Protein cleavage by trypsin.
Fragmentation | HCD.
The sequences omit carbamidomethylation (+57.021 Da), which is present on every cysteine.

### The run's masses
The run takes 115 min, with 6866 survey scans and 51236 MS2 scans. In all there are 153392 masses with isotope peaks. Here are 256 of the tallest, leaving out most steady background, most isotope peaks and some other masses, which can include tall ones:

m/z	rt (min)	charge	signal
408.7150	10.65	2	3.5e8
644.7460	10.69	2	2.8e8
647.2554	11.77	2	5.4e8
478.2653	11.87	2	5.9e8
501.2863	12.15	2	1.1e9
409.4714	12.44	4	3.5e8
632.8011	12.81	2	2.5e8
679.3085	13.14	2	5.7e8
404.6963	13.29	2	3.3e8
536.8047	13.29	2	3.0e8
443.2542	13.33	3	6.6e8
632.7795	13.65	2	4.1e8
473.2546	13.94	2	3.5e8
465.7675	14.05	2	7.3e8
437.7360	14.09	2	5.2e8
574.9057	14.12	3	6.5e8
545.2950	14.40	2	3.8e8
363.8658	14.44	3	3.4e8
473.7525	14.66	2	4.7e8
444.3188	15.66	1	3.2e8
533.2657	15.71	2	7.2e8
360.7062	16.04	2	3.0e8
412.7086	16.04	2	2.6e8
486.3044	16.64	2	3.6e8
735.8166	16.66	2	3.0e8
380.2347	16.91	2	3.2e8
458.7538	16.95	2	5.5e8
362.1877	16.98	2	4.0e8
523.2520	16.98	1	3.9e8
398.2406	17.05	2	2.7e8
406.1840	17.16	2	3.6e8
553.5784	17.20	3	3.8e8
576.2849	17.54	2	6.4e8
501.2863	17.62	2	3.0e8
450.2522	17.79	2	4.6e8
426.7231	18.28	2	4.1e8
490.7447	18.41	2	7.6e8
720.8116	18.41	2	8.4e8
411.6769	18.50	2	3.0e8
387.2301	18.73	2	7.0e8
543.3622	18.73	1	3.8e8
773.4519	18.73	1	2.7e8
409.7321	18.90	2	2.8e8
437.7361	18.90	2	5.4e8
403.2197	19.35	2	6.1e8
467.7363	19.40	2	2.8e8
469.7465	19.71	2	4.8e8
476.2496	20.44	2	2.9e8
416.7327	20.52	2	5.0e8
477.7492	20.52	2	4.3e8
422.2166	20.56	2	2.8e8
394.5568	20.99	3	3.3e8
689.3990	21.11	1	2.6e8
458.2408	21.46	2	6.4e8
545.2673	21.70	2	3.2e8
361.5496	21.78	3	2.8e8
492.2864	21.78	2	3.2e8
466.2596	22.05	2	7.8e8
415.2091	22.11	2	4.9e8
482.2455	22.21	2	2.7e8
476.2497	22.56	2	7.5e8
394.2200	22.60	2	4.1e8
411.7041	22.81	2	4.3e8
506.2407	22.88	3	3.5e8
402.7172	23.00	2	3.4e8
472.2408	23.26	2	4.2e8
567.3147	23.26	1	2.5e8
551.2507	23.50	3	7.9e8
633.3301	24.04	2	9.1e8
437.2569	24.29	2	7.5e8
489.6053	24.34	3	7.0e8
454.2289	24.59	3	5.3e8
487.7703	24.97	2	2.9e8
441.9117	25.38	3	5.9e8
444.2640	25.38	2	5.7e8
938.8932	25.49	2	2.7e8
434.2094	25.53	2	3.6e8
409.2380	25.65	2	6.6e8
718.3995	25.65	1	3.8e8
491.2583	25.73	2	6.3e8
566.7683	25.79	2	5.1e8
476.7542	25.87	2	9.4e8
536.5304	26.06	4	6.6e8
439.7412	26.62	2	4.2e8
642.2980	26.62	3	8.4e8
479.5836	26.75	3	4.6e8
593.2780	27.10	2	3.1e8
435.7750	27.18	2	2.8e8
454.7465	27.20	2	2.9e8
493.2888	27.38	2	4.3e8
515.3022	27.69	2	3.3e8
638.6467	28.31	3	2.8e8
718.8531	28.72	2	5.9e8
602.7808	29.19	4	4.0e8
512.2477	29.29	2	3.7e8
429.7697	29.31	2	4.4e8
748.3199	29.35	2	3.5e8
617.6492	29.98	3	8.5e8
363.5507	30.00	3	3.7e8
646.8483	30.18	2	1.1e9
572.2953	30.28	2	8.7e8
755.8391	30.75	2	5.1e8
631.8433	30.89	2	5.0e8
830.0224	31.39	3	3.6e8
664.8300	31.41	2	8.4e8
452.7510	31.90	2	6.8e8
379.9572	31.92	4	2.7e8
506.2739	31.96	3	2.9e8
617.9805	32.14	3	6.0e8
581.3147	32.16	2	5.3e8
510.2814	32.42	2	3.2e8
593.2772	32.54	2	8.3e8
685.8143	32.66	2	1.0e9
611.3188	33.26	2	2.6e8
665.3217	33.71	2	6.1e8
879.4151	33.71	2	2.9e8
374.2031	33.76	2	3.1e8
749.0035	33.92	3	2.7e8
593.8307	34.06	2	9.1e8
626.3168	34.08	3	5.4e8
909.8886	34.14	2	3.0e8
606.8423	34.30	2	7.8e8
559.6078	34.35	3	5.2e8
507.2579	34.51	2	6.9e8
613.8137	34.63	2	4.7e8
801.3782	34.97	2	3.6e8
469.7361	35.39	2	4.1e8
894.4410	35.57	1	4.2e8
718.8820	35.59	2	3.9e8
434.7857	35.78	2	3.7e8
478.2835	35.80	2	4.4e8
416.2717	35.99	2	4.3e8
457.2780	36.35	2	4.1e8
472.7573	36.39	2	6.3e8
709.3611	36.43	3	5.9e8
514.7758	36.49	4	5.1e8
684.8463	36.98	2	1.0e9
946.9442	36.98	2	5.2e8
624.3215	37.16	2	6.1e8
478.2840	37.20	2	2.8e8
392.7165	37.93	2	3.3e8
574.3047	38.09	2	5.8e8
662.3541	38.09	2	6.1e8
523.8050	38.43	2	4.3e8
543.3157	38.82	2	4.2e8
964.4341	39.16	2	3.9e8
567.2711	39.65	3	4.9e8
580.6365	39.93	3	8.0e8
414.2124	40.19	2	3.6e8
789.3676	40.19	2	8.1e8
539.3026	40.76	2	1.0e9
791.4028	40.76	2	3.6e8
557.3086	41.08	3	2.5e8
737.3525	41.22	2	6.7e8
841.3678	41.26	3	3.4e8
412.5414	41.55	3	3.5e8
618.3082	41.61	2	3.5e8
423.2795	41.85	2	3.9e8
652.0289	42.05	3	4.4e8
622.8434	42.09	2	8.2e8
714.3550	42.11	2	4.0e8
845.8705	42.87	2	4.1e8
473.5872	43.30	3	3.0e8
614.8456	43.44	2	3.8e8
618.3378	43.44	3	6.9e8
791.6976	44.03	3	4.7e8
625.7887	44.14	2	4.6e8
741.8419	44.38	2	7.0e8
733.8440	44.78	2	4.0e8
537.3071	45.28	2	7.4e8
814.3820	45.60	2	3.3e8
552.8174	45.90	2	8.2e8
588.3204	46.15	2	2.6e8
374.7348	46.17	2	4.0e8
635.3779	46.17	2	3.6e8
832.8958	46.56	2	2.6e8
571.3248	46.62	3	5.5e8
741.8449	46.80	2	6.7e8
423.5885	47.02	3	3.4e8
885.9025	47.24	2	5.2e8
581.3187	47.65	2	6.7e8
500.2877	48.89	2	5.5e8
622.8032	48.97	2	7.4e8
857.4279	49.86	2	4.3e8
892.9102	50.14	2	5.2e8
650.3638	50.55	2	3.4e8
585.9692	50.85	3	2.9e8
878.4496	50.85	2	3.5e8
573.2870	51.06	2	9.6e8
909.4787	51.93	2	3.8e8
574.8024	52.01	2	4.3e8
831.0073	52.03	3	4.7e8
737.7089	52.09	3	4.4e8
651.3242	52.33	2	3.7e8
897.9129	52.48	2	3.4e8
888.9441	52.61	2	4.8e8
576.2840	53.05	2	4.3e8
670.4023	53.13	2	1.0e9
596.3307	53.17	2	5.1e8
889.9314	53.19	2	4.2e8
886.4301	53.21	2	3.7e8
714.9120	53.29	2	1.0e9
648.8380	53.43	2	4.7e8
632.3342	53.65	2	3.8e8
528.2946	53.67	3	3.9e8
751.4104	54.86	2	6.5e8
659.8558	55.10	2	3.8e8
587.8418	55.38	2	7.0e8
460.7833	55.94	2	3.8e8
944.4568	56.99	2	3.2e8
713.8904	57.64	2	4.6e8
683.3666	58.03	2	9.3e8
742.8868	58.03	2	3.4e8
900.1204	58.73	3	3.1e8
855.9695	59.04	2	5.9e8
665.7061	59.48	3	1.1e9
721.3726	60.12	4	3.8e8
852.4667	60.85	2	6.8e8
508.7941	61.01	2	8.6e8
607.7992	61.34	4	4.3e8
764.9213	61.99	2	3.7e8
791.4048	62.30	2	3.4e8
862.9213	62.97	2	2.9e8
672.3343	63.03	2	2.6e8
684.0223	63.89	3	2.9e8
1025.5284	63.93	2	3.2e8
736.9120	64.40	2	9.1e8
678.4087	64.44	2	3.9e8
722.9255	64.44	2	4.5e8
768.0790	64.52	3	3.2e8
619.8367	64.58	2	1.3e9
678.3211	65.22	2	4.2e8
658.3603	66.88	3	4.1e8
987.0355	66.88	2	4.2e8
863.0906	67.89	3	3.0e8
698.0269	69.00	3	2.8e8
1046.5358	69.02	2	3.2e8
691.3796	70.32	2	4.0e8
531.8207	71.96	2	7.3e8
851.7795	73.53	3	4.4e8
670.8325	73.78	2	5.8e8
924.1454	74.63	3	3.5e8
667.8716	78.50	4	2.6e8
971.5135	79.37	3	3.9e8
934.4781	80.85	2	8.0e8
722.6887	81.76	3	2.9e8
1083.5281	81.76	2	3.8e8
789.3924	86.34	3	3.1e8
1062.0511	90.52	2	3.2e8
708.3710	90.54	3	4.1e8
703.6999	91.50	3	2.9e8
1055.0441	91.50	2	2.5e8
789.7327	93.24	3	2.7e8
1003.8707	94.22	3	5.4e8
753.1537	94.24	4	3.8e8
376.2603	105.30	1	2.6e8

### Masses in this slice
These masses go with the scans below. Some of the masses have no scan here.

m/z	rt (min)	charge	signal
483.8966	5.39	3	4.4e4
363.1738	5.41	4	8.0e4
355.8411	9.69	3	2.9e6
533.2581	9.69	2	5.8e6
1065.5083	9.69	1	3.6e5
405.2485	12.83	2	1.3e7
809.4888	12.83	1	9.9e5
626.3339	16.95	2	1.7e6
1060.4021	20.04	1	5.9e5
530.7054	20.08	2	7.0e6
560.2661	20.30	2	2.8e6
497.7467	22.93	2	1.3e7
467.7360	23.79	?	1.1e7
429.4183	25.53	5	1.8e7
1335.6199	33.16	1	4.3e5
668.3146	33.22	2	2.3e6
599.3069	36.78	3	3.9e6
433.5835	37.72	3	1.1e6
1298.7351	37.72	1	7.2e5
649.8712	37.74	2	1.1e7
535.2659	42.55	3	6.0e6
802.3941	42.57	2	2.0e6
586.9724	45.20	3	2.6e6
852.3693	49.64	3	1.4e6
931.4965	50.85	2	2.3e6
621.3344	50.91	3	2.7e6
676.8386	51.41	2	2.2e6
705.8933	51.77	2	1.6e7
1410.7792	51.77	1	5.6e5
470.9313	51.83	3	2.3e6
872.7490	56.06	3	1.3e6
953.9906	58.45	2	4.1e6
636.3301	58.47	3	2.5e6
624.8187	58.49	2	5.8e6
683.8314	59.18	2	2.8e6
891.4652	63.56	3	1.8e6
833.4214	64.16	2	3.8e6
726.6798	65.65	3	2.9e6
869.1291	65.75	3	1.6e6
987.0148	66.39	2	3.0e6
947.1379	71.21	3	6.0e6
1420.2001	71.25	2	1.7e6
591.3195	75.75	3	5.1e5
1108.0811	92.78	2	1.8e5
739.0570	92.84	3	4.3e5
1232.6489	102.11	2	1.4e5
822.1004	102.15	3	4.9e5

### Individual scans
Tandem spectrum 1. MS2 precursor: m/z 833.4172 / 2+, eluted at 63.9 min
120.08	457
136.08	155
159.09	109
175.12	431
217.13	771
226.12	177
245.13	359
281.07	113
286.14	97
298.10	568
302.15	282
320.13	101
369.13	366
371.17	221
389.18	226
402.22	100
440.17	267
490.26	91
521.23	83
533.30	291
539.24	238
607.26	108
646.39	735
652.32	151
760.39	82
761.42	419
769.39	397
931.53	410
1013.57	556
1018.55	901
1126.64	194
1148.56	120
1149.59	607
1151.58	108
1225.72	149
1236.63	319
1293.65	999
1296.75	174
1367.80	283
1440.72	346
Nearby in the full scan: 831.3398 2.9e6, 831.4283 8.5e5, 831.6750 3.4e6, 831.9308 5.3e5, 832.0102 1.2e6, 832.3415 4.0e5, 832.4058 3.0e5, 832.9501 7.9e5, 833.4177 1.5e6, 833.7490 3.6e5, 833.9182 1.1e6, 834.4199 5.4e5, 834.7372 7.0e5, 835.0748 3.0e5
Ion assignments: no ion series assigned
ID: no reliable match

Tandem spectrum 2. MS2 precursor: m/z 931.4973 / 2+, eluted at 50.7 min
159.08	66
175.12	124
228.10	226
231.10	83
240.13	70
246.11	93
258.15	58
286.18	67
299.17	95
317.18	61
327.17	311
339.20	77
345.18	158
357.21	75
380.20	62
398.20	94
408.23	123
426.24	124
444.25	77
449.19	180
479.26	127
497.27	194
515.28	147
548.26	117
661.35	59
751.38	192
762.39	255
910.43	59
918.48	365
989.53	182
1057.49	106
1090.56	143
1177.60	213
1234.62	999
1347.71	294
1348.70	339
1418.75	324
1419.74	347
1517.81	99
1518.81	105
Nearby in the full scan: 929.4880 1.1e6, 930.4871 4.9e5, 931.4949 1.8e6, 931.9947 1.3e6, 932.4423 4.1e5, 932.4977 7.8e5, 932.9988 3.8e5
Ion assignments: y(1) at 175.12; y(3) at 449.19; y(4) at 548.26; y(5) at 661.35; y(6) at 762.39; y(8) at 918.48; y(9) at 989.53; y(10) at 1090.56; y(11) at 1177.60; y(12) at 1234.62; y(13) at 1347.71; y(14) at 1418.75; y(15) at 1517.81; b(2) at 159.08; b(3) at 246.11; b(4) at 345.18; b(5) at 444.25; b(6) at 515.28; b(3)-H2O at 228.10; b(4)-H2O at 327.17; b(5)-H2O at 426.24; b(6)-H2O at 497.27; a(4) at 317.18; internal ASV-H2O at 240.13; internal ASV at 258.15; internal SVV at 286.18; internal ASVV at 357.21; y(14) iso1 at 1419.74; y(15) iso1 at 1518.81
ID: SASVVAIGSTAGVTLVCNR, 99%

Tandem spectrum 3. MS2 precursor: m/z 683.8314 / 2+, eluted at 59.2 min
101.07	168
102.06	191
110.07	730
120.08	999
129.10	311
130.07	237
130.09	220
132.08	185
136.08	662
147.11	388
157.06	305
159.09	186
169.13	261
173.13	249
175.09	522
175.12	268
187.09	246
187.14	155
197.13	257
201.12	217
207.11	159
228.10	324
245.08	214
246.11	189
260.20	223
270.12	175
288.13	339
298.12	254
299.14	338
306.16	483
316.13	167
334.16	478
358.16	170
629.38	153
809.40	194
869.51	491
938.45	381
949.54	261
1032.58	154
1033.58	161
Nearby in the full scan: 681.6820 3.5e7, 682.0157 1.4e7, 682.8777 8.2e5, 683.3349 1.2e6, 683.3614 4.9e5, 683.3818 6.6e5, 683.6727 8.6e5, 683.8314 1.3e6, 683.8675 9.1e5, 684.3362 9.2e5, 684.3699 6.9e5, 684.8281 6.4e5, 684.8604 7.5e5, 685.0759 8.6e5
Ion assignments: y(1) at 147.11; y(2) at 260.20; y(7) at 809.40; y(8) at 938.45; b(2) at 316.13; y(1)-H2O at 129.10; y(1)-NH3 at 130.09; b(2)-H2O at 298.12; a(1) at 102.06; a(2) at 288.13; internal IED at 358.16; imm(Y) at 136.08; imm(W) at 159.09
ID: EWIEDYEAALK, 99%

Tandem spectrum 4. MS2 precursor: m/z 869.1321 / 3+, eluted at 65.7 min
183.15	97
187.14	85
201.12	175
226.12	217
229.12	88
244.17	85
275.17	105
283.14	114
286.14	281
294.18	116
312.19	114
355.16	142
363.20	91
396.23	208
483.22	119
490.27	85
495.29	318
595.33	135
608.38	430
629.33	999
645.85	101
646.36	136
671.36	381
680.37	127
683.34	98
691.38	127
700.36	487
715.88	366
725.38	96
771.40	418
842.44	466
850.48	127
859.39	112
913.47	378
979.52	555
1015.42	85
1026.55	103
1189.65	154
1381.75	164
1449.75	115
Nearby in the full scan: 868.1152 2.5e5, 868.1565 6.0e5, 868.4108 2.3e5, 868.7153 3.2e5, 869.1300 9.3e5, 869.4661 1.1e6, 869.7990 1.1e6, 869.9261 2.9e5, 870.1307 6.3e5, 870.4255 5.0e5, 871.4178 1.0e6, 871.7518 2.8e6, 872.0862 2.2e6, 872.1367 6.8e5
Ion assignments: y(2) at 275.17; y(5) at 629.33; y(6) at 700.36; y(7) at 771.40; y(8) at 842.44; y(9) at 913.47; y(10) at 1026.55; b(2) at 226.12; b(3) at 283.14; b(4) at 396.23; b(5) at 495.29; b(6) at 608.38; b(9) at 850.48; b(10) at 979.52; b(12) at 1189.65; y(6)-NH3 at 683.34; internal PLT-H2O at 294.18; internal PLT at 312.19; internal QEP at 355.16; internal PQEQ at 483.22
ID: PQGIVIGGQEPLTSAMLAAAAPQEQK, 99%

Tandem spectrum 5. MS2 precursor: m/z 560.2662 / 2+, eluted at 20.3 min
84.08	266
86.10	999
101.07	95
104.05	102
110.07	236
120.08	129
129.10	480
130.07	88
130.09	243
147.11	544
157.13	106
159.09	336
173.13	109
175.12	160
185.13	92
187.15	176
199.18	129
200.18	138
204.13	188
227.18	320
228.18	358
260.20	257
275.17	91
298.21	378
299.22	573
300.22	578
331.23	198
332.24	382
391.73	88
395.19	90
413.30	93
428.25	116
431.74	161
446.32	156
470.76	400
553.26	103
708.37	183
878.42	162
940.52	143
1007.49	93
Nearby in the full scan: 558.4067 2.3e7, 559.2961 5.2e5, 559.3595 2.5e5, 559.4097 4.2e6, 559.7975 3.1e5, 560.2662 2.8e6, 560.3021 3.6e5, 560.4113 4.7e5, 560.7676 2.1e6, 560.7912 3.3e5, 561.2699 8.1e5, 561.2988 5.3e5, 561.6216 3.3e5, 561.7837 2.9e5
Ion assignments: y(1) at 147.11; y(1)-H2O at 129.10; y(1)-NH3 at 130.09; imm(K-NH3) at 84.08; imm(H) at 110.07; imm(F) at 120.08; imm(W) at 159.09
ID: WNTFHSEAK, 30%; else QRGSHM(ox)MQK picked at isotope +1, 20%; else anything else, 50%

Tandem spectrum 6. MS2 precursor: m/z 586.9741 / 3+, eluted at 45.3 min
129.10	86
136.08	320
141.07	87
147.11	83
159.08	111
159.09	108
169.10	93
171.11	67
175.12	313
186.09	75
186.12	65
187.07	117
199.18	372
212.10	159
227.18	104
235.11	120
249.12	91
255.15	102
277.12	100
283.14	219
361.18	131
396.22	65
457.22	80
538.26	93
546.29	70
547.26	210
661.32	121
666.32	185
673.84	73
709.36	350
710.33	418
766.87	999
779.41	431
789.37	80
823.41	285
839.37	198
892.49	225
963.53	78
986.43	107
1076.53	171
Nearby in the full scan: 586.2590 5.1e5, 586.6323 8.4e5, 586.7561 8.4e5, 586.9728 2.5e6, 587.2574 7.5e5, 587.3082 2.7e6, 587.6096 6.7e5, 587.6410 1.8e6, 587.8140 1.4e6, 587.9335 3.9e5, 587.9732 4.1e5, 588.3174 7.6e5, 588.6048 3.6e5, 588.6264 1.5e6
Ion assignments: y(1) at 175.12; y(9) at 1076.53; y(11)²⁺ at 673.84; y(12)²⁺ at 709.36; y(13)²⁺ at 766.87; y(14)²⁺ at 823.41; b(2) at 227.18; a(2) at 199.18; internal DANR at 457.22
ID: LLDANRPMELTQAMR, 90%
Probable second peptide in the scan: ADFEYWGER/2 at m/z 586.76, with b(2) at 187.07; y(3) at 361.18; y(4) at 547.26; y(5) at 710.33; y(6) at 839.37; y(7) at 986.43

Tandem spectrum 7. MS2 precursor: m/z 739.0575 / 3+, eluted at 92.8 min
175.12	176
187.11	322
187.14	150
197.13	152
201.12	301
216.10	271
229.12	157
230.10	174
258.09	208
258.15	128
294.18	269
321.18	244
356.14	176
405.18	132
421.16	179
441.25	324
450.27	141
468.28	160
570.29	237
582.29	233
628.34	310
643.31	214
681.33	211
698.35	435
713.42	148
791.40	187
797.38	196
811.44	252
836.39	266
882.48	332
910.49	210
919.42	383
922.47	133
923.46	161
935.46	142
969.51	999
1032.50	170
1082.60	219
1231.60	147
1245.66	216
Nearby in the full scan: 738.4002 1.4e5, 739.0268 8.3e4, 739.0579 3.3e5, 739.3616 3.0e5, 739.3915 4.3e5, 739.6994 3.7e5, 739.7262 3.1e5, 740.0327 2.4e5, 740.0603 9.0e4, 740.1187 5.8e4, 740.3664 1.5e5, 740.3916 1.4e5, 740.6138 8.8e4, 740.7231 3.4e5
Ion assignments: y(2) at 294.18; y(3) at 441.25; y(4) at 570.29; y(5) at 698.35; y(6) at 811.44; y(7) at 882.48; y(8) at 969.51; y(9) at 1082.60; y(10) at 1245.66; b(7) at 713.42; y(5)-NH3 at 681.33; b(5)-H2O at 468.28; internal LS at 201.12; internal PC-CO at 230.10; internal PC at 258.09; internal QEF at 405.18; internal PCY at 421.16
ID: LGLTTINPCYLSAIQEFFK, 99%

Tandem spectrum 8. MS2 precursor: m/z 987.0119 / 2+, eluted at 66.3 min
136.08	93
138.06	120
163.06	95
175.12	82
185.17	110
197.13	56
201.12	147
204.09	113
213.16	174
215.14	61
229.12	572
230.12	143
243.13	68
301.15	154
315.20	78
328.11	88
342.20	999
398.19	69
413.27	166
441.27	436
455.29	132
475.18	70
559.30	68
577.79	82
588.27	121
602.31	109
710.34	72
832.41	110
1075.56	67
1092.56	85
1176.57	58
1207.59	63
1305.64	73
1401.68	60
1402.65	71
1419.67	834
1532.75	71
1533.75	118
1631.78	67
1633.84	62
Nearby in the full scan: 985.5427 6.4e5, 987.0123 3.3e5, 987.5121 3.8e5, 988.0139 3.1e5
Ion assignments: y(3) at 315.20; y(6) at 602.31; y(8) at 832.41; y(10) at 1092.56; y(11) at 1207.59; y(13) at 1419.67; y(13)²⁺ at 710.34; y(14) at 1532.75; b(2) at 229.12; b(3) at 342.20; b(4) at 441.27; y(13)-NH3 at 1402.65; a(2) at 201.12; a(4) at 413.27; internal IV-CO at 185.17; internal IT-H2O at 197.13; internal IV at 213.16; internal IT at 215.14; internal EI at 243.13; internal PDD at 328.11; internal EIVI at 455.29; internal PDDF at 475.18; internal PDDFI at 588.27; y(14) iso1 at 1533.75
ID: VEIVIPDDFITEGETPAK, 99%

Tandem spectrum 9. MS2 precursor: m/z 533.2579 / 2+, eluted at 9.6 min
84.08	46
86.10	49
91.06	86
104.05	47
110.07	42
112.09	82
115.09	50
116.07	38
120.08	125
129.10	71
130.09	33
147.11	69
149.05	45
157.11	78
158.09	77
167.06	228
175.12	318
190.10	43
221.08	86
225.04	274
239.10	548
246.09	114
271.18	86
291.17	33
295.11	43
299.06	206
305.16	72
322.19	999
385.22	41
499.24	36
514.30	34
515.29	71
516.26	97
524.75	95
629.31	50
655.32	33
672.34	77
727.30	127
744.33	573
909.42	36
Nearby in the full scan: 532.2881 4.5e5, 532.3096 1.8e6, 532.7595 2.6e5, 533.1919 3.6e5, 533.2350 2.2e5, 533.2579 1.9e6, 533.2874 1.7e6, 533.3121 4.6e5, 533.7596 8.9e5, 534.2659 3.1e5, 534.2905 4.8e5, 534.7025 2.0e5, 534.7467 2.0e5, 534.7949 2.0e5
Ion assignments: y(1) at 175.12; y(2) at 322.19; b(5) at 629.31; b(6) at 744.33; y(1)-H2O at 157.11; y(1)-NH3 at 158.09; y(2)-NH3 at 305.16; b(6)-NH3 at 727.30; p-NH3²⁺ at 524.75; imm(R-NH3) at 112.09; imm(F) at 120.08
ID: RNQTEDFR, 99%

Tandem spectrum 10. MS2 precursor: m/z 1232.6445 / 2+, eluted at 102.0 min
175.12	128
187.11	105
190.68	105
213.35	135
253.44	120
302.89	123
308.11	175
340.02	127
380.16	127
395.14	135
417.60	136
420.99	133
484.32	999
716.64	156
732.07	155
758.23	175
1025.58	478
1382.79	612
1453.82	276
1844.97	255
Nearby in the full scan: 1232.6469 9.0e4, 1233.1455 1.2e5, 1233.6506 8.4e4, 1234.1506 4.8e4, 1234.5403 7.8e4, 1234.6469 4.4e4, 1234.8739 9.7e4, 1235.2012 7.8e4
Ion assignments: y(1) at 175.12; y(4) at 484.32; y(9) at 1025.58; y(12) at 1382.79; y(13) at 1453.82; b(2) at 308.11; b(3) at 395.14
ID: FCSILGADFAPFLPVVMDPVLR, 90%

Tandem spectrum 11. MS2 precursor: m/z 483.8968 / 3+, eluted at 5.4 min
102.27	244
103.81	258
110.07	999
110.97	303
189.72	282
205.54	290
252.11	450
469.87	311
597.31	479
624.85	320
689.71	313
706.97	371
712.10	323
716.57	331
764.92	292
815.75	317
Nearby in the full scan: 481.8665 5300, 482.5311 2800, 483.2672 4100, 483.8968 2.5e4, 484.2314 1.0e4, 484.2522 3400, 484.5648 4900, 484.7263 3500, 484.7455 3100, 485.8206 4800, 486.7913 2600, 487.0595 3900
Ion assignments: y(5) at 597.31; b(2) at 252.11; imm(H) at 110.07
ID: NHETPHHHGEVR, 60%; else anything else, 40%

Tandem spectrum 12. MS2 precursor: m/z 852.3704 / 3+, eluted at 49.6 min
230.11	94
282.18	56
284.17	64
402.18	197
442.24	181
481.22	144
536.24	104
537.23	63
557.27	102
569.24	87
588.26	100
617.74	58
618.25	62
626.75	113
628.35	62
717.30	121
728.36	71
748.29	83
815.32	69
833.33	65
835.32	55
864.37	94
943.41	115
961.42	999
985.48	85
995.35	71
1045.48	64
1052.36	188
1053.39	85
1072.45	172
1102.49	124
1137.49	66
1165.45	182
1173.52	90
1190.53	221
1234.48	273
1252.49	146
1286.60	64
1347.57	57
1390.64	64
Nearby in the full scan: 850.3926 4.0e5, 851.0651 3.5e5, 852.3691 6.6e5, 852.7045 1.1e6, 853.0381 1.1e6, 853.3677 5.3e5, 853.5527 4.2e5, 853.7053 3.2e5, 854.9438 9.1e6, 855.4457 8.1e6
Ion assignments: y(2) at 284.17; y(4) at 442.24; y(5) at 557.27; y(6) at 717.30; y(7) at 864.37; y(8) at 961.42; y(8)²⁺ at 481.22; y(10) at 1190.53; y(12) at 1390.64; b(3) at 402.18; b(4) at 588.26; b(5) at 748.29; b(6) at 835.32; b(7) at 995.35; b(8) at 1052.36; b(9) at 1165.45; b(10) at 1252.49; b(10)²⁺ at 626.75; y(8)-H2O at 943.41; y(9)-NH3 at 1072.45; y(9)-H2O²⁺ at 536.24; y(11)-NH3 at 1286.60; y(19)-NH3²⁺ at 1137.49; b(10)-H2O at 1234.48; b(10)-H2O²⁺ at 617.74; b(11)-H2O at 1347.57; internal TQ at 230.11; b(10)-H2O²⁺ iso1 at 618.25
ID: TYHWCSCGLSITQPFCDGTHK, 99%

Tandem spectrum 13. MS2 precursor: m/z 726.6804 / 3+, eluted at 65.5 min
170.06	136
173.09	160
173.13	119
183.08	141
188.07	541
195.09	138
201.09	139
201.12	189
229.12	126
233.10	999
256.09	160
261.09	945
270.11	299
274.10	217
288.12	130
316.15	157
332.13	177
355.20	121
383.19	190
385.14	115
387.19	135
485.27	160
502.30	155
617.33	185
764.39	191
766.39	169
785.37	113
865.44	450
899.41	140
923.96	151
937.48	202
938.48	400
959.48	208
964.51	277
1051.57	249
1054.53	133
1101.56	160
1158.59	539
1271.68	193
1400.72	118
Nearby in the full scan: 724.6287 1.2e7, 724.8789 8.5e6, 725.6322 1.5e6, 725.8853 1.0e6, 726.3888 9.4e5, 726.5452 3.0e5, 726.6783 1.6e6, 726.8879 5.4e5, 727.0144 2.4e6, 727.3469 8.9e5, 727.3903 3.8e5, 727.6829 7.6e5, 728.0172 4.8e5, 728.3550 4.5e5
Ion assignments: y(4) at 502.30; y(5) at 617.33; y(6) at 764.39; y(7) at 865.44; y(8) at 964.51; y(9) at 1101.56; y(10) at 1158.59; y(11) at 1271.68; y(12) at 1400.72; y(13)²⁺ at 766.39; y(16)²⁺ at 923.96; y(17)²⁺ at 959.48; b(2) at 261.09; b(3) at 332.13; y(4)-NH3 at 485.27; a(2) at 233.10; internal EA-CO at 173.09; internal VT-CO at 173.13; internal EA-H2O at 183.08; internal GH at 195.09; internal EA at 201.09; internal VT at 201.12; internal DL at 229.12; internal ASD-H2O at 256.09; internal EAS-H2O at 270.11; internal ASD at 274.10; internal EAS at 288.12; internal SDL at 316.15; internal ASDL at 387.19
ID: MEASDLMEIGHVTFDQNLK, 99%

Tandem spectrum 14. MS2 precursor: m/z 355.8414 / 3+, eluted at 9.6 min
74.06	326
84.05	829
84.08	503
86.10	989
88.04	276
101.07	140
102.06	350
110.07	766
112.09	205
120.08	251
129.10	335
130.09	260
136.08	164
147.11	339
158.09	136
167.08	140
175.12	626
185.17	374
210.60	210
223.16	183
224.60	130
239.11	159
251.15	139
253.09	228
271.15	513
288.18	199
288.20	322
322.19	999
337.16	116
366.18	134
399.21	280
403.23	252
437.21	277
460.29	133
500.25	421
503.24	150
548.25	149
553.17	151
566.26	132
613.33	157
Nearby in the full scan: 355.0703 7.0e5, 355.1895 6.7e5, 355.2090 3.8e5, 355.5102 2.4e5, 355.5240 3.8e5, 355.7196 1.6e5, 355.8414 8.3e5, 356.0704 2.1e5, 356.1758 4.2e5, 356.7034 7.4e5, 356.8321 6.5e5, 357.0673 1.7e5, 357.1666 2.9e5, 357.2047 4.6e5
Ion assignments: y(1) at 175.12; y(2) at 322.19; y(3) at 437.21; y(4) at 566.26; b(2) at 271.15; b(3) at 399.21; y(1)-NH3 at 158.09; y(4)-H2O at 548.25; imm(T) at 74.06; imm(E-H2O) at 84.05; imm(D) at 88.04; imm(Q) at 101.07; imm(E) at 102.06; imm(R-NH3) at 112.09; imm(F) at 120.08
ID: RNQTEDFR, 99%

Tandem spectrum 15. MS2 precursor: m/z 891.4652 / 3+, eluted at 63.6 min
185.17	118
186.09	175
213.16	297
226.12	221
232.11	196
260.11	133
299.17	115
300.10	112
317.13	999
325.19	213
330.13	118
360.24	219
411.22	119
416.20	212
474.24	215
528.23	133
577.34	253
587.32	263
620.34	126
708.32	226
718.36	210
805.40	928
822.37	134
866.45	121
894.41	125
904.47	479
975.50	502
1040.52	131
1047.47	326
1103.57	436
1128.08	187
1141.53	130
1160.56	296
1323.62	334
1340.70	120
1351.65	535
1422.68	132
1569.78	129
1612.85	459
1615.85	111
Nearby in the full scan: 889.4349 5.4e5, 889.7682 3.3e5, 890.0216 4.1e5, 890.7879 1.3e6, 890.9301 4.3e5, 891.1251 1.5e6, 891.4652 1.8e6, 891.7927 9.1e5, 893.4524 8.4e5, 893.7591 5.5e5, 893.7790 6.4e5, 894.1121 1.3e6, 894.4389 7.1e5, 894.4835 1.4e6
Ion assignments: y(4) at 474.24; y(5) at 587.32; y(6) at 718.36; y(7) at 805.40; y(8) at 904.47; y(9) at 975.50; y(10) at 1103.57; y(15) at 1612.85; y(20)²⁺ at 1128.08; b(3) at 317.13; b(4) at 416.20; y(16)-H2O²⁺ at 866.45; internal VI-CO at 185.17; internal GQ at 186.09; internal VI at 213.16; internal VC-CO at 232.11; internal VC at 260.11; internal AVQ at 299.17; internal PIEA at 411.22
ID: GVCVIQYTHPIEAVQAVSMLNGQR picked at isotope +2, 90%

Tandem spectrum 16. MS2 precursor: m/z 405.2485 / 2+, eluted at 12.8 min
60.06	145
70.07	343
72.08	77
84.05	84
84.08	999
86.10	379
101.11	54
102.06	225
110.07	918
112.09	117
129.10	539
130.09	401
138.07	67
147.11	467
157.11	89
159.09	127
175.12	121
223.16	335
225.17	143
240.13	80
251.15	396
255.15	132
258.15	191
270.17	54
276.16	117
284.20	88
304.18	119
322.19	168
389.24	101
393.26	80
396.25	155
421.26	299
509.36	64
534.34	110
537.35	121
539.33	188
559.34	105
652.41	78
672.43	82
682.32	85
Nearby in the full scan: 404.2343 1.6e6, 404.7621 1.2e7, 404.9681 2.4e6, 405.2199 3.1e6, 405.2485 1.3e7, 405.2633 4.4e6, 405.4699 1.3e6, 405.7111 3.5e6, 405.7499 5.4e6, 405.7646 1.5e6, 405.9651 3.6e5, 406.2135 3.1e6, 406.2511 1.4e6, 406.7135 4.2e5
Ion assignments: y(1) at 147.11; y(2) at 276.16; y(3) at 389.24; y(5) at 559.34; y(6) at 672.43; b(2) at 251.15; b(3) at 322.19; b(4) at 421.26; b(5) at 534.34; y(1)-H2O at 129.10; y(1)-NH3 at 130.09; y(2)-H2O at 258.15; b(3)-H2O at 304.18; a(2) at 223.16; a(4) at 393.26; internal LAV at 284.20; imm(V) at 72.08; imm(E-H2O) at 84.05; imm(K-NH3) at 84.08; imm(L/I) at 86.10; imm(K) at 101.11; imm(E) at 102.06; imm(H) at 110.07
ID: HLAVIEK, 99%

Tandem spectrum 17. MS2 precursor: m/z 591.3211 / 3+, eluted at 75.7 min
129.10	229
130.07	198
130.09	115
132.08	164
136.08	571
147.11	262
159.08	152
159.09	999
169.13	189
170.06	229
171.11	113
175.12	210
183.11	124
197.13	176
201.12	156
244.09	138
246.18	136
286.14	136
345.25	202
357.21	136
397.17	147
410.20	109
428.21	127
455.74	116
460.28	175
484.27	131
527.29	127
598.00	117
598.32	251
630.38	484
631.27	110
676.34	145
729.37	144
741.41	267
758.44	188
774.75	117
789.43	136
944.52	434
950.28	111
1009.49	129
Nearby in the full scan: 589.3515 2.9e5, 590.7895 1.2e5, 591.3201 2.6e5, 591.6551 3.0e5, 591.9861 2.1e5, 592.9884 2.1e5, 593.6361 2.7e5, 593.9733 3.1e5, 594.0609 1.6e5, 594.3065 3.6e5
Ion assignments: y(1) at 147.11; y(2) at 246.18; y(3) at 345.25; y(4) at 460.28; y(6) at 630.38; y(7) at 758.44; y(8) at 944.52; b(5) at 428.21; b(6) at 527.29; b(7) at 598.32; b(8) at 729.37; y(1)-H2O at 129.10; y(1)-NH3 at 130.09; y(7)-NH3 at 741.41; b(5)-H2O at 410.20; internal PV-CO at 169.13; internal VA at 171.11; internal PV at 197.13; internal GLD at 286.14; imm(W) at 159.09
ID: SSGPVVAMVWQGLDVVK, 99%

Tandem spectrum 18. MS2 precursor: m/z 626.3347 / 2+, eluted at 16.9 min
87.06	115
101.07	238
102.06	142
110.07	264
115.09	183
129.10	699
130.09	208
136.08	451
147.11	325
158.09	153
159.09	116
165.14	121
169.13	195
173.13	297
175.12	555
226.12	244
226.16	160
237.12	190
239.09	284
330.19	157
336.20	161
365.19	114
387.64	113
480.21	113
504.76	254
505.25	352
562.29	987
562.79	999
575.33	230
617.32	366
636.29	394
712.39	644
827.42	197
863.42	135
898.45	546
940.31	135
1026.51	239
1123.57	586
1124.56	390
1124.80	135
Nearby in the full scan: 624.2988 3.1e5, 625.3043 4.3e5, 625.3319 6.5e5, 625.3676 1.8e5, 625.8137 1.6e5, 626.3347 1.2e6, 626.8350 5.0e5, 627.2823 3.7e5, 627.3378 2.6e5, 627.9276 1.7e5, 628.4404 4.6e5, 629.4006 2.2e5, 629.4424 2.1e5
Ion assignments: y(1) at 175.12; y(4) at 575.33; y(5) at 712.39; y(6) at 827.42; y(7) at 898.45; y(8) at 1026.51; y(9) at 1123.57; y(9)²⁺ at 562.29; b(2) at 226.16; b(7) at 863.42; y(1)-NH3 at 158.09; y(8)-H2O²⁺ at 504.76; y(8)-NH3²⁺ at 505.25; b(3)-H2O at 336.20; p-H2O²⁺ at 617.32; internal PQ at 226.12; imm(Q) at 101.07; imm(H) at 110.07; imm(W) at 159.09; y(9)²⁺ iso1 at 562.79
ID: KPQADHWLTR, 99%

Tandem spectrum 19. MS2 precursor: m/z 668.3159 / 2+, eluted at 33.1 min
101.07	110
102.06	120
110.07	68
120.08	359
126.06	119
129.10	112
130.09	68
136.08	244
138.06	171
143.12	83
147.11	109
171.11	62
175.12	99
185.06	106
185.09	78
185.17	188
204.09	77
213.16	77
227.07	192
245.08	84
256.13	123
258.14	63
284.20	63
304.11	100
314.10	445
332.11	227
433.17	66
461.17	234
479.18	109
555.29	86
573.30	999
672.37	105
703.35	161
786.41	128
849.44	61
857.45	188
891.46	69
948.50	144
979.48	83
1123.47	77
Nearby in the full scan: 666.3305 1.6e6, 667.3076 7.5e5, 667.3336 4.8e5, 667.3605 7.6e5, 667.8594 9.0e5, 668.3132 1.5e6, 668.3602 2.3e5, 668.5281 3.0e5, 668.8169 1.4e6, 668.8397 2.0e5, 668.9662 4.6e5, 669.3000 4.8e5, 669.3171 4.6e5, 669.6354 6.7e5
Ion assignments: y(1) at 147.11; y(6) at 573.30; y(7) at 672.37; y(8) at 786.41; y(9) at 857.45; b(2) at 245.08; b(3) at 332.11; b(4) at 479.18; y(1)-H2O at 129.10; y(1)-NH3 at 130.09; y(2)-NH3 at 258.14; y(6)-H2O at 555.29; b(2)-H2O at 227.07; b(3)-H2O at 314.10; b(4)-H2O at 461.17; a(1) at 102.06; a(3) at 304.11; imm(Q) at 101.07; imm(F) at 120.08
ID: (ac)-SDSFANVPGGSQK, 99%

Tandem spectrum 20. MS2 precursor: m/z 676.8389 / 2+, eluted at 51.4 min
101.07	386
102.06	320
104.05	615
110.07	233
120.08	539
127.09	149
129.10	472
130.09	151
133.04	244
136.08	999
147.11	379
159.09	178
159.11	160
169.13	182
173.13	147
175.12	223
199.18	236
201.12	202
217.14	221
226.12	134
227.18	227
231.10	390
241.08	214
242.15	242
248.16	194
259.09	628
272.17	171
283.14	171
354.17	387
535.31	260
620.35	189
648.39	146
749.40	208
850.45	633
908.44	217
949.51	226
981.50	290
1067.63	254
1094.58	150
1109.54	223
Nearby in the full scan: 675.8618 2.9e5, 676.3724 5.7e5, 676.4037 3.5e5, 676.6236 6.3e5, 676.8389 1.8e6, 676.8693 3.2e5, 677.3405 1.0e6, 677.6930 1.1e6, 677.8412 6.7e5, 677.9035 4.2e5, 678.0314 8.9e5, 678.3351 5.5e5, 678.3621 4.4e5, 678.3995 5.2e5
Ion assignments: y(1) at 147.11; y(2) at 248.16; y(5) at 535.31; y(6) at 648.39; y(8) at 850.45; y(9) at 981.50; y(10) at 1094.58; b(2) at 259.09; y(1)-H2O at 129.10; y(1)-NH3 at 130.09; b(2)-H2O at 241.08; b(3)-H2O at 354.17; a(1) at 102.06; a(2) at 231.10; internal IS-CO at 173.13; internal IS at 201.12; imm(M) at 104.05
ID: EELMSDISSITK, 99%

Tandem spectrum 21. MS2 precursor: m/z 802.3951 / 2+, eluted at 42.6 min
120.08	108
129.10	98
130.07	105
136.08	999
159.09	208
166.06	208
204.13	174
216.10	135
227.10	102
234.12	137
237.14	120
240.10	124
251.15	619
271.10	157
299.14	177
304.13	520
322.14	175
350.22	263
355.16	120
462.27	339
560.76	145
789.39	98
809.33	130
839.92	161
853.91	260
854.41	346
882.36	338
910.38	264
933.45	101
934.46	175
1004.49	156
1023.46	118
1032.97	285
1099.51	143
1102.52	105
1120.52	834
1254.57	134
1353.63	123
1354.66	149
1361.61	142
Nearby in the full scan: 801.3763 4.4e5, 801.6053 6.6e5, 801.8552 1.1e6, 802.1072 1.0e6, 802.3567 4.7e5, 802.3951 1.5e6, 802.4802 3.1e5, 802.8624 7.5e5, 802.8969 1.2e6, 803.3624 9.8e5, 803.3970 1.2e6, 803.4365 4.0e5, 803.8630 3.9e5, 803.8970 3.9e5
Ion assignments: y(2) at 204.13; y(11) at 1254.57; y(12) at 1353.63; b(2) at 251.15; b(3) at 350.22; b(9) at 1099.51; y(1)-H2O at 129.10; imm(F) at 120.08
ID: IHVTQEDFEMAVGK, 90%
Probable second peptide in the scan: GTYYPLTGMDEETK/2 at m/z 802.86, with b(3) at 322.14; y(7) at 809.33; y(8) at 910.38; y(9) at 1023.46; y(10) at 1120.52

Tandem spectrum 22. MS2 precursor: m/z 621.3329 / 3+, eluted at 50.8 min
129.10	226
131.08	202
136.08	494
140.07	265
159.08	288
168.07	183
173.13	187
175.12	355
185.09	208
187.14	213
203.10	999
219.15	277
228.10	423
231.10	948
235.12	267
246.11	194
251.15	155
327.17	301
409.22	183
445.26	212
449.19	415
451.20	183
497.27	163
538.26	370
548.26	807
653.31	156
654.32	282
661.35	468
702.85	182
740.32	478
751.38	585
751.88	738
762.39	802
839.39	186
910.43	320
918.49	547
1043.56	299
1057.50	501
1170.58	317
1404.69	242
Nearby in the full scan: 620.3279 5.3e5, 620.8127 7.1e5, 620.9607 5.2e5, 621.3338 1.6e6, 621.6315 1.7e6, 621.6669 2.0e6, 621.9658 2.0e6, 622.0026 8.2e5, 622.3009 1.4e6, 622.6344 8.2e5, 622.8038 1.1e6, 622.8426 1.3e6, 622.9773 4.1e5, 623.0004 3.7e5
Same neutral mass as scan 2, at another charge and at about the same time. The peaks in common include scan 2's b(2), b(3), y(1), y(3), y(4), y(5), y(6) and y(8).
Ion assignments: y(1) at 175.12; y(3) at 449.19; y(4) at 548.26; y(5) at 661.35; y(6) at 762.39; y(8) at 918.49; b(2) at 159.08; b(3) at 246.11; b(3)-H2O at 228.10; b(4)-H2O at 327.17; b(6)-H2O at 497.27; a(2) at 131.08
ID: SASVVAIGSTAGVTLVCNR, 90%
Probable second peptide in the scan: TEMPPHLFAVSDEAYR/3 at m/z 621.63, with b(2) at 231.10; y(3) at 409.22; y(4) at 538.26; y(6) at 740.32; y(7) at 839.39; y(8) at 910.43; y(9) at 1057.50; y(10) at 1170.58; y(12) at 1404.69

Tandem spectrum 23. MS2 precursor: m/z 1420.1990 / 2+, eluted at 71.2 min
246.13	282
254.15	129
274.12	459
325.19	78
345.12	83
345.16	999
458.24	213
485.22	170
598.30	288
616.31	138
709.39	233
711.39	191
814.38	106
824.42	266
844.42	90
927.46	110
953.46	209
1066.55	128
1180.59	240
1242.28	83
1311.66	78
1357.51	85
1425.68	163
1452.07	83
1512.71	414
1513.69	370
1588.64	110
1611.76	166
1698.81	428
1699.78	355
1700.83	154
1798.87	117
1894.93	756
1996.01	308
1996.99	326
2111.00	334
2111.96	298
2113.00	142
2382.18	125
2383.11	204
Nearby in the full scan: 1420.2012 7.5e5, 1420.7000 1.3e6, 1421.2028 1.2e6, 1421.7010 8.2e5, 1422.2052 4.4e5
Ion assignments: y(6) at 709.39; y(7) at 824.42; y(8) at 953.46; y(9) at 1066.55; y(10) at 1180.59; y(12) at 1425.68; y(13) at 1512.71; y(14) at 1611.76; y(15) at 1698.81; y(17) at 1894.93; y(18) at 1996.01; y(19) at 2111.00; y(22) at 2382.18; b(2) at 274.12; b(3) at 345.16; b(4) at 458.24; b(6) at 616.31; b(8) at 844.42; b(6)-H2O at 598.30; b(7)-H2O at 711.39; b(9)-H2O at 927.46; b(20)-H2O at 2113.00; a(2) at 246.13
ID: CLALGTIDTPVSVSNMNLEDSTQFVK, 99%

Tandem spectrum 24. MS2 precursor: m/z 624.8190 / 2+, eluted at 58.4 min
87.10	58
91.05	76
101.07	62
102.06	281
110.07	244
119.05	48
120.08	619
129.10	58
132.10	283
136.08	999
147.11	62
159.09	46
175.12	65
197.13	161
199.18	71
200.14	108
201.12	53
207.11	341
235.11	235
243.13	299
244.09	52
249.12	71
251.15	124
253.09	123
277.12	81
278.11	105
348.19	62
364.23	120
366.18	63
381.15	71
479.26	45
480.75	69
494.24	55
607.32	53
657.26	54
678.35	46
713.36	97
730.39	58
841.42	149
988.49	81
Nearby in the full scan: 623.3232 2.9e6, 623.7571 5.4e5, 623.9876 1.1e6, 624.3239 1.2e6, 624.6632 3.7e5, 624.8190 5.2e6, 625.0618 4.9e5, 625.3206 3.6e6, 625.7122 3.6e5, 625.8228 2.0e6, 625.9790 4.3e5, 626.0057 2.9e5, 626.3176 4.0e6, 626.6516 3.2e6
Ion assignments: y(1) at 132.10; b(2) at 235.11; b(3) at 348.19; b(6) at 713.36; b(7) at 841.42; b(8) at 988.49; y(2)-H2O at 243.13; a(2) at 207.11; internal DQ at 244.09; internal FE-CO at 249.12; internal LH at 251.15; internal HD at 253.09; internal FE at 277.12; internal ILH at 364.23; internal LHD at 366.18; internal HDQ at 381.15; internal ILHD at 479.26; internal LHDQ at 494.24; imm(Q) at 101.07; imm(E) at 102.06; imm(H) at 110.07; imm(F) at 120.08; imm(Y) at 136.08
ID: YAILHDQFEL, 99%

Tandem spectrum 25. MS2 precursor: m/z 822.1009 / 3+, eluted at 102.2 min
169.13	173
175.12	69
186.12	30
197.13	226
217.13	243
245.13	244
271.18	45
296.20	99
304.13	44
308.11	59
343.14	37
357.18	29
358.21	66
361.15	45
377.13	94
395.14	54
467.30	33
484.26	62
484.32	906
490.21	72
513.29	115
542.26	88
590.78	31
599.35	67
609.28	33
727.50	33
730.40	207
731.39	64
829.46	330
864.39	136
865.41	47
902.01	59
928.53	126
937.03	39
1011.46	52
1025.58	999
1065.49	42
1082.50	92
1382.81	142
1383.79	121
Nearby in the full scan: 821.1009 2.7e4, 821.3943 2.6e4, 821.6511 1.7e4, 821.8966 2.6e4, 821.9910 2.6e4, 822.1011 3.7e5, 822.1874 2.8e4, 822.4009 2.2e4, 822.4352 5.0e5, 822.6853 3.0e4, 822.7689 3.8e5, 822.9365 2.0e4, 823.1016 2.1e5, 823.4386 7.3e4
Same neutral mass as scan 10, at another charge and at about the same time. Recurring here: that scan's b(2), b(3), y(1), y(4) and y(9).
Ion assignments: y(1) at 175.12; y(4) at 484.32; y(5) at 599.35; y(6) at 730.40; y(7) at 829.46; y(8) at 928.53; y(9) at 1025.58; y(9)²⁺ at 513.29; b(2) at 308.11; b(3) at 395.14; b(8) at 864.39; b(9) at 1011.46; b(10) at 1082.50; y(2)-NH3 at 271.18; y(4)-NH3 at 467.30; b(3)-H2O at 377.13; b(4)-H2O at 490.21; internal PV-CO at 169.13; internal PV at 197.13; internal PF-CO at 217.13; internal PF at 245.13; internal PVV at 296.20; internal CSI-H2O at 343.14; internal LGAD at 357.18; internal PFL at 358.21; internal CSI at 361.15; internal PVVMD at 542.26
ID: FCSILGADFAPFLPVVMDPVLR, 99%

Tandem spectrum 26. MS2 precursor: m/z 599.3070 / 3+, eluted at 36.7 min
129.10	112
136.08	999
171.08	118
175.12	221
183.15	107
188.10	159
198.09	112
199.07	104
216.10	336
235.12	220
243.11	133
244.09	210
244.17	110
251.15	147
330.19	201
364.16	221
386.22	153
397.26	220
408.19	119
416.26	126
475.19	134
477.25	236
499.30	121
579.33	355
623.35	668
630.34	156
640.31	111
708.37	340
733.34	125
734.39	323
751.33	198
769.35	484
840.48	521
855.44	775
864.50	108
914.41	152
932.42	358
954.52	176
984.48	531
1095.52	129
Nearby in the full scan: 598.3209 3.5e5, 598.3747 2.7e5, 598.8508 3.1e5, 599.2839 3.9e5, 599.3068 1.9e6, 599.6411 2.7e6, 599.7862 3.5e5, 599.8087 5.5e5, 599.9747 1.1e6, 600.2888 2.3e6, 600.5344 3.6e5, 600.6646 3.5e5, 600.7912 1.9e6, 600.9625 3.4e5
Ion assignments: y(3) at 397.26; y(5) at 623.35; y(7) at 864.50; b(2) at 235.12; b(4) at 477.25; b(5) at 640.31; b(6) at 769.35; b(7) at 932.42; y(1)-H2O at 129.10; y(6)-NH3 at 734.39; b(3)-H2O at 330.19; b(7)-H2O at 914.41; internal HL at 251.15; internal PEH at 364.16; imm(Y) at 136.08
ID: HPLEYEYLQPEHLK, 99%

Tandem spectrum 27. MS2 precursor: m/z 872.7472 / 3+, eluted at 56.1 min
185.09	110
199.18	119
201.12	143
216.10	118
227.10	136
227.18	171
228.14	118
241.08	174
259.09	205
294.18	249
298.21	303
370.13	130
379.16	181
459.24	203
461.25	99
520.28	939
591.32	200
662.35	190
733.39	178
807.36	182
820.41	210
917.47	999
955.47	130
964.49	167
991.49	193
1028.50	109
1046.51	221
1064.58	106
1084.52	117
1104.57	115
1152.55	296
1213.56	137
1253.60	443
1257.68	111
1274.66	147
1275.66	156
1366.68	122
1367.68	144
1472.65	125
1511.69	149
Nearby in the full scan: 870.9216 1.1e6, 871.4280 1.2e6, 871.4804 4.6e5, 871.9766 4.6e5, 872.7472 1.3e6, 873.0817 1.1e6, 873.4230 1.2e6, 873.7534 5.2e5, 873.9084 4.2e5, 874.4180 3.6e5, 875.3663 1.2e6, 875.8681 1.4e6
Ion assignments: y(2) at 294.18; y(4) at 520.28; y(5) at 591.32; y(6) at 662.35; y(7) at 733.39; y(8) at 820.41; y(9) at 917.47; y(9)²⁺ at 459.24; y(10) at 1046.51; b(2) at 227.18; b(3) at 298.21; b(9) at 955.47; b(10) at 1084.52; b(11) at 1213.56; y(10)-H2O at 1028.50; a(2) at 199.18; internal PS at 185.09; internal EP at 227.10; internal EE-H2O at 241.08; internal EE at 259.09
ID: LLALADDNEEEEEVEPSAAAPEFK, 99%

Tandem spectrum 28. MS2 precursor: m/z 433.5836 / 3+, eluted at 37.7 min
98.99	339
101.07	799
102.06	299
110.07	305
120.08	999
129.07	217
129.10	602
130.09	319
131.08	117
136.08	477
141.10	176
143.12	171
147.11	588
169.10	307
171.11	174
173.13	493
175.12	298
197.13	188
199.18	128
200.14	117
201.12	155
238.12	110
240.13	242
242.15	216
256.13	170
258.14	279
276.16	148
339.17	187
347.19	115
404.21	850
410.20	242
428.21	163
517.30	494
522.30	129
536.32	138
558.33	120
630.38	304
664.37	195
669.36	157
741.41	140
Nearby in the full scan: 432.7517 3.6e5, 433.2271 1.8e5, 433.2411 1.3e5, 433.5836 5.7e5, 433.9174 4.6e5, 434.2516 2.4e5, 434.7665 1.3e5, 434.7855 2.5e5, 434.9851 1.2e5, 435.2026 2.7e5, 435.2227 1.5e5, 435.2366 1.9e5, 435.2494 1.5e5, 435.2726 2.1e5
Ion assignments: y(1) at 147.11; y(2) at 276.16; y(3) at 347.19; y(4) at 404.21; y(5) at 517.30; y(6) at 630.38; b(2) at 169.10; b(3) at 240.13; b(5) at 428.21; b(7) at 669.36; y(1)-H2O at 129.10; y(1)-NH3 at 130.09; y(2)-H2O at 258.14; y(7)-NH3 at 741.41; b(5)-H2O at 410.20; a(2) at 141.10; internal PAS-H2O at 238.12; internal LGA at 242.15; internal PAS at 256.13; imm(Q) at 101.07; imm(E) at 102.06
ID: APASTIQILGAEK, 99%

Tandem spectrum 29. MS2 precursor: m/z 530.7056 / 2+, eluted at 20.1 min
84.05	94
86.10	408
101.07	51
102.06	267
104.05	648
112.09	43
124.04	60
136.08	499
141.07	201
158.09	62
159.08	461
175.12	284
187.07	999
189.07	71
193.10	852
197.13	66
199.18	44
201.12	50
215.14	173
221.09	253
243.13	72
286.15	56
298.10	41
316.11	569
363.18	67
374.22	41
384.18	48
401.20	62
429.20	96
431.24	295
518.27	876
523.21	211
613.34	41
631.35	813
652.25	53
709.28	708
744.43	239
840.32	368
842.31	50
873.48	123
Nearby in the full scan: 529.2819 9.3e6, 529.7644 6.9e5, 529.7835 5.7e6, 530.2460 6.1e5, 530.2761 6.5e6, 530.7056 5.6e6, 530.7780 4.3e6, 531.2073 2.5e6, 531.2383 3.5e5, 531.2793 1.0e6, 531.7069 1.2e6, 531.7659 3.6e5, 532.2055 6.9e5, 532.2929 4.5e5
Ion assignments: y(1) at 175.12; y(3) at 363.18; y(4) at 523.21; y(5) at 652.25; y(6) at 709.28; y(7) at 840.32; b(2) at 221.09; y(1)-NH3 at 158.09; a(2) at 193.10; imm(E-H2O) at 84.05; imm(E) at 102.06; imm(M) at 104.05; imm(R-NH3) at 112.09; imm(Y) at 136.08
ID: GYMGECGMR, 99%
Probable second peptide in the scan: GEEILSGAQR/2 at m/z 530.28, with b(2) at 187.07; b(3) at 316.11; y(3) at 374.22; b(4) at 429.20; y(4) at 431.24; y(5) at 518.27; y(6) at 631.35; y(7) at 744.43; y(8) at 873.48

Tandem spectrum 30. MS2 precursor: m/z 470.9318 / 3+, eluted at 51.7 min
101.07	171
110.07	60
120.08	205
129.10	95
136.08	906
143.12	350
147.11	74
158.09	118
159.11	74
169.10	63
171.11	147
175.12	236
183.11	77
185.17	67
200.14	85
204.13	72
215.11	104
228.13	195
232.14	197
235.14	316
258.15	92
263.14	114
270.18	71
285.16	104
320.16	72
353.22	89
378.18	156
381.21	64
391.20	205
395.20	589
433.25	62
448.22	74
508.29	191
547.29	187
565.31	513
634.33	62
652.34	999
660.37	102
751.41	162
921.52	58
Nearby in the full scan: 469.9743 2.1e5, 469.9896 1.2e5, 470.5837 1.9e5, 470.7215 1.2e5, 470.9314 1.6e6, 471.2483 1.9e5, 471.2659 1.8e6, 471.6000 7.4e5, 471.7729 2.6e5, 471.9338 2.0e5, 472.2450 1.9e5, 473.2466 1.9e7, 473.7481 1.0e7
Ion assignments: y(1) at 175.12; y(2) at 232.14; y(3) at 395.20; y(4) at 508.29; y(5) at 565.31; y(6) at 652.34; y(7) at 751.41; y(9) at 921.52; b(2) at 263.14; b(3) at 391.20; b(5) at 547.29; b(6) at 660.37; y(1)-NH3 at 158.09; y(2)-NH3 at 215.11; y(3)-NH3 at 378.18; y(6)-H2O at 634.33; a(2) at 235.14; internal GI-CO at 143.12; internal GI at 171.11; internal VQ-CO at 200.14; internal VQ at 228.13; internal SGL at 258.15; internal VGI at 270.18; internal QVG at 285.16; imm(Q) at 101.07; imm(Y) at 136.08
ID: YVQVGIVSGLYGR, 99%

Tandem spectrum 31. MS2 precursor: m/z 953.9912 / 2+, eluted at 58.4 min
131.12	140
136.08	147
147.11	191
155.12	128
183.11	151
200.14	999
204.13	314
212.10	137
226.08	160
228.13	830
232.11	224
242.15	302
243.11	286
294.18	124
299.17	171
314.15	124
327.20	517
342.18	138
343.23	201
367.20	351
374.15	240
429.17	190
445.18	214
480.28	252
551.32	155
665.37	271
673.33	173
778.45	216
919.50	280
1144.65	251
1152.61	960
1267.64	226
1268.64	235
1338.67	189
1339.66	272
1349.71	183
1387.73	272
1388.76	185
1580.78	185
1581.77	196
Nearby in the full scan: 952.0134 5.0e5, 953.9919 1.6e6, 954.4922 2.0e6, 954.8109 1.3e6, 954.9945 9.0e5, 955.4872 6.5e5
Ion assignments: y(1) at 147.11; y(2) at 204.13; y(3) at 367.20; y(4) at 480.28; y(5) at 551.32; y(6) at 665.37; y(7) at 778.45; y(10) at 1152.61; y(11) at 1267.64; y(12) at 1338.67; y(14) at 1580.78; b(2) at 228.13; b(3) at 327.20; a(2) at 200.14; internal PN at 212.10; internal NQ at 243.11; internal LNA at 299.17; internal NQA at 314.15; internal VNQ at 342.18; internal NQAD at 429.17; internal PNYLNA at 673.33; imm(Y) at 136.08; y(11) iso1 at 1268.64; y(12) iso1 at 1339.66
ID: NLVNQADPNYLNALYGK, 99%

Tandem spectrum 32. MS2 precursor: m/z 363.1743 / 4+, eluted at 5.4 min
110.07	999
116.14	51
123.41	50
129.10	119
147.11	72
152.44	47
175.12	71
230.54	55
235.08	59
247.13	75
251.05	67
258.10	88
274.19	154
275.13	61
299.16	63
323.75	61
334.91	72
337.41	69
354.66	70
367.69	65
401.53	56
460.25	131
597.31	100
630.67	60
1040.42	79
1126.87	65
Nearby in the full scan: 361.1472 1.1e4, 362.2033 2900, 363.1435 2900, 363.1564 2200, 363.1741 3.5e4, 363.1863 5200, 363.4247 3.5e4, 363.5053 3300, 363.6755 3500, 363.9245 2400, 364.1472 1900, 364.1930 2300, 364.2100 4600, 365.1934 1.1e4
Ion assignments: y(1) at 175.12; y(2) at 274.19; y(4) at 460.25; y(5) at 597.31; y(5)²⁺ at 299.16; y(6)²⁺ at 367.69; b(2)-NH3 at 235.08; internal HH at 275.13; imm(H) at 110.07
ID: NHETPHHHGEVR, 90%

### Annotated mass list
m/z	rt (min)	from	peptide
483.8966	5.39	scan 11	NHETPHHHGEVR (uncertain)
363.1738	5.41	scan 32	NHETPHHHGEVR
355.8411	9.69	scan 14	RNQTEDFR
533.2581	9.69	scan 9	RNQTEDFR
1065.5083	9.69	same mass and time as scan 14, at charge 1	RNQTEDFR
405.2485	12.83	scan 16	HLAVIEK
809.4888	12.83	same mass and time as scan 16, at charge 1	HLAVIEK
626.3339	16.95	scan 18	KPQADHWLTR
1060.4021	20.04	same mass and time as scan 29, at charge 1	GYMGECGMR
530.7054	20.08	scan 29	GYMGECGMR
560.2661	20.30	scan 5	WNTFHSEAK (only a guess)
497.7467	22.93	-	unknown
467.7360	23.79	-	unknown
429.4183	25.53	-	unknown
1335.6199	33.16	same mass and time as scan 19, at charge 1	(ac)-SDSFANVPGGSQK
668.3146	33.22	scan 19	(ac)-SDSFANVPGGSQK
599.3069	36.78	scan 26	HPLEYEYLQPEHLK
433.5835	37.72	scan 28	APASTIQILGAEK
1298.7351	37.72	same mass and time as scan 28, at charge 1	APASTIQILGAEK
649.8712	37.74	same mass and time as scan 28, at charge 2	APASTIQILGAEK
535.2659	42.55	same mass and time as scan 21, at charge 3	IHVTQEDFEMAVGK
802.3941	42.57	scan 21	IHVTQEDFEMAVGK
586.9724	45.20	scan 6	LLDANRPMELTQAMR
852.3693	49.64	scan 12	TYHWCSCGLSITQPFCDGTHK
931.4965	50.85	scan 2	SASVVAIGSTAGVTLVCNR
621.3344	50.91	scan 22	SASVVAIGSTAGVTLVCNR
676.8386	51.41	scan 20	EELMSDISSITK
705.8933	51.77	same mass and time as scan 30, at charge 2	YVQVGIVSGLYGR
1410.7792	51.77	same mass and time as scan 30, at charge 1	YVQVGIVSGLYGR
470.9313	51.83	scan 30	YVQVGIVSGLYGR
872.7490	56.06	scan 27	LLALADDNEEEEEVEPSAAAPEFK
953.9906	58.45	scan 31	NLVNQADPNYLNALYGK
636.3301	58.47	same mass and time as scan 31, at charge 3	NLVNQADPNYLNALYGK
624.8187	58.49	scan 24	YAILHDQFEL
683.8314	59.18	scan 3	EWIEDYEAALK
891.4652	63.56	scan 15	GVCVIQYTHPIEAVQAVSMLNGQR picked at isotope +2
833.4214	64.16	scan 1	unknown
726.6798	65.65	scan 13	MEASDLMEIGHVTFDQNLK
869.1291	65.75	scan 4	PQGIVIGGQEPLTSAMLAAAAPQEQK
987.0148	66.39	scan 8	VEIVIPDDFITEGETPAK
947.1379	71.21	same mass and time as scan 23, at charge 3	CLALGTIDTPVSVSNMNLEDSTQFVK
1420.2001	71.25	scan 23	CLALGTIDTPVSVSNMNLEDSTQFVK
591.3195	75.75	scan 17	SSGPVVAMVWQGLDVVK
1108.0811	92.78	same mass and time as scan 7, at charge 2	LGLTTINPCYLSAIQEFFK
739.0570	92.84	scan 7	LGLTTINPCYLSAIQEFFK
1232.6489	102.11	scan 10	FCSILGADFAPFLPVVMDPVLR
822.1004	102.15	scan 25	FCSILGADFAPFLPVVMDPVLR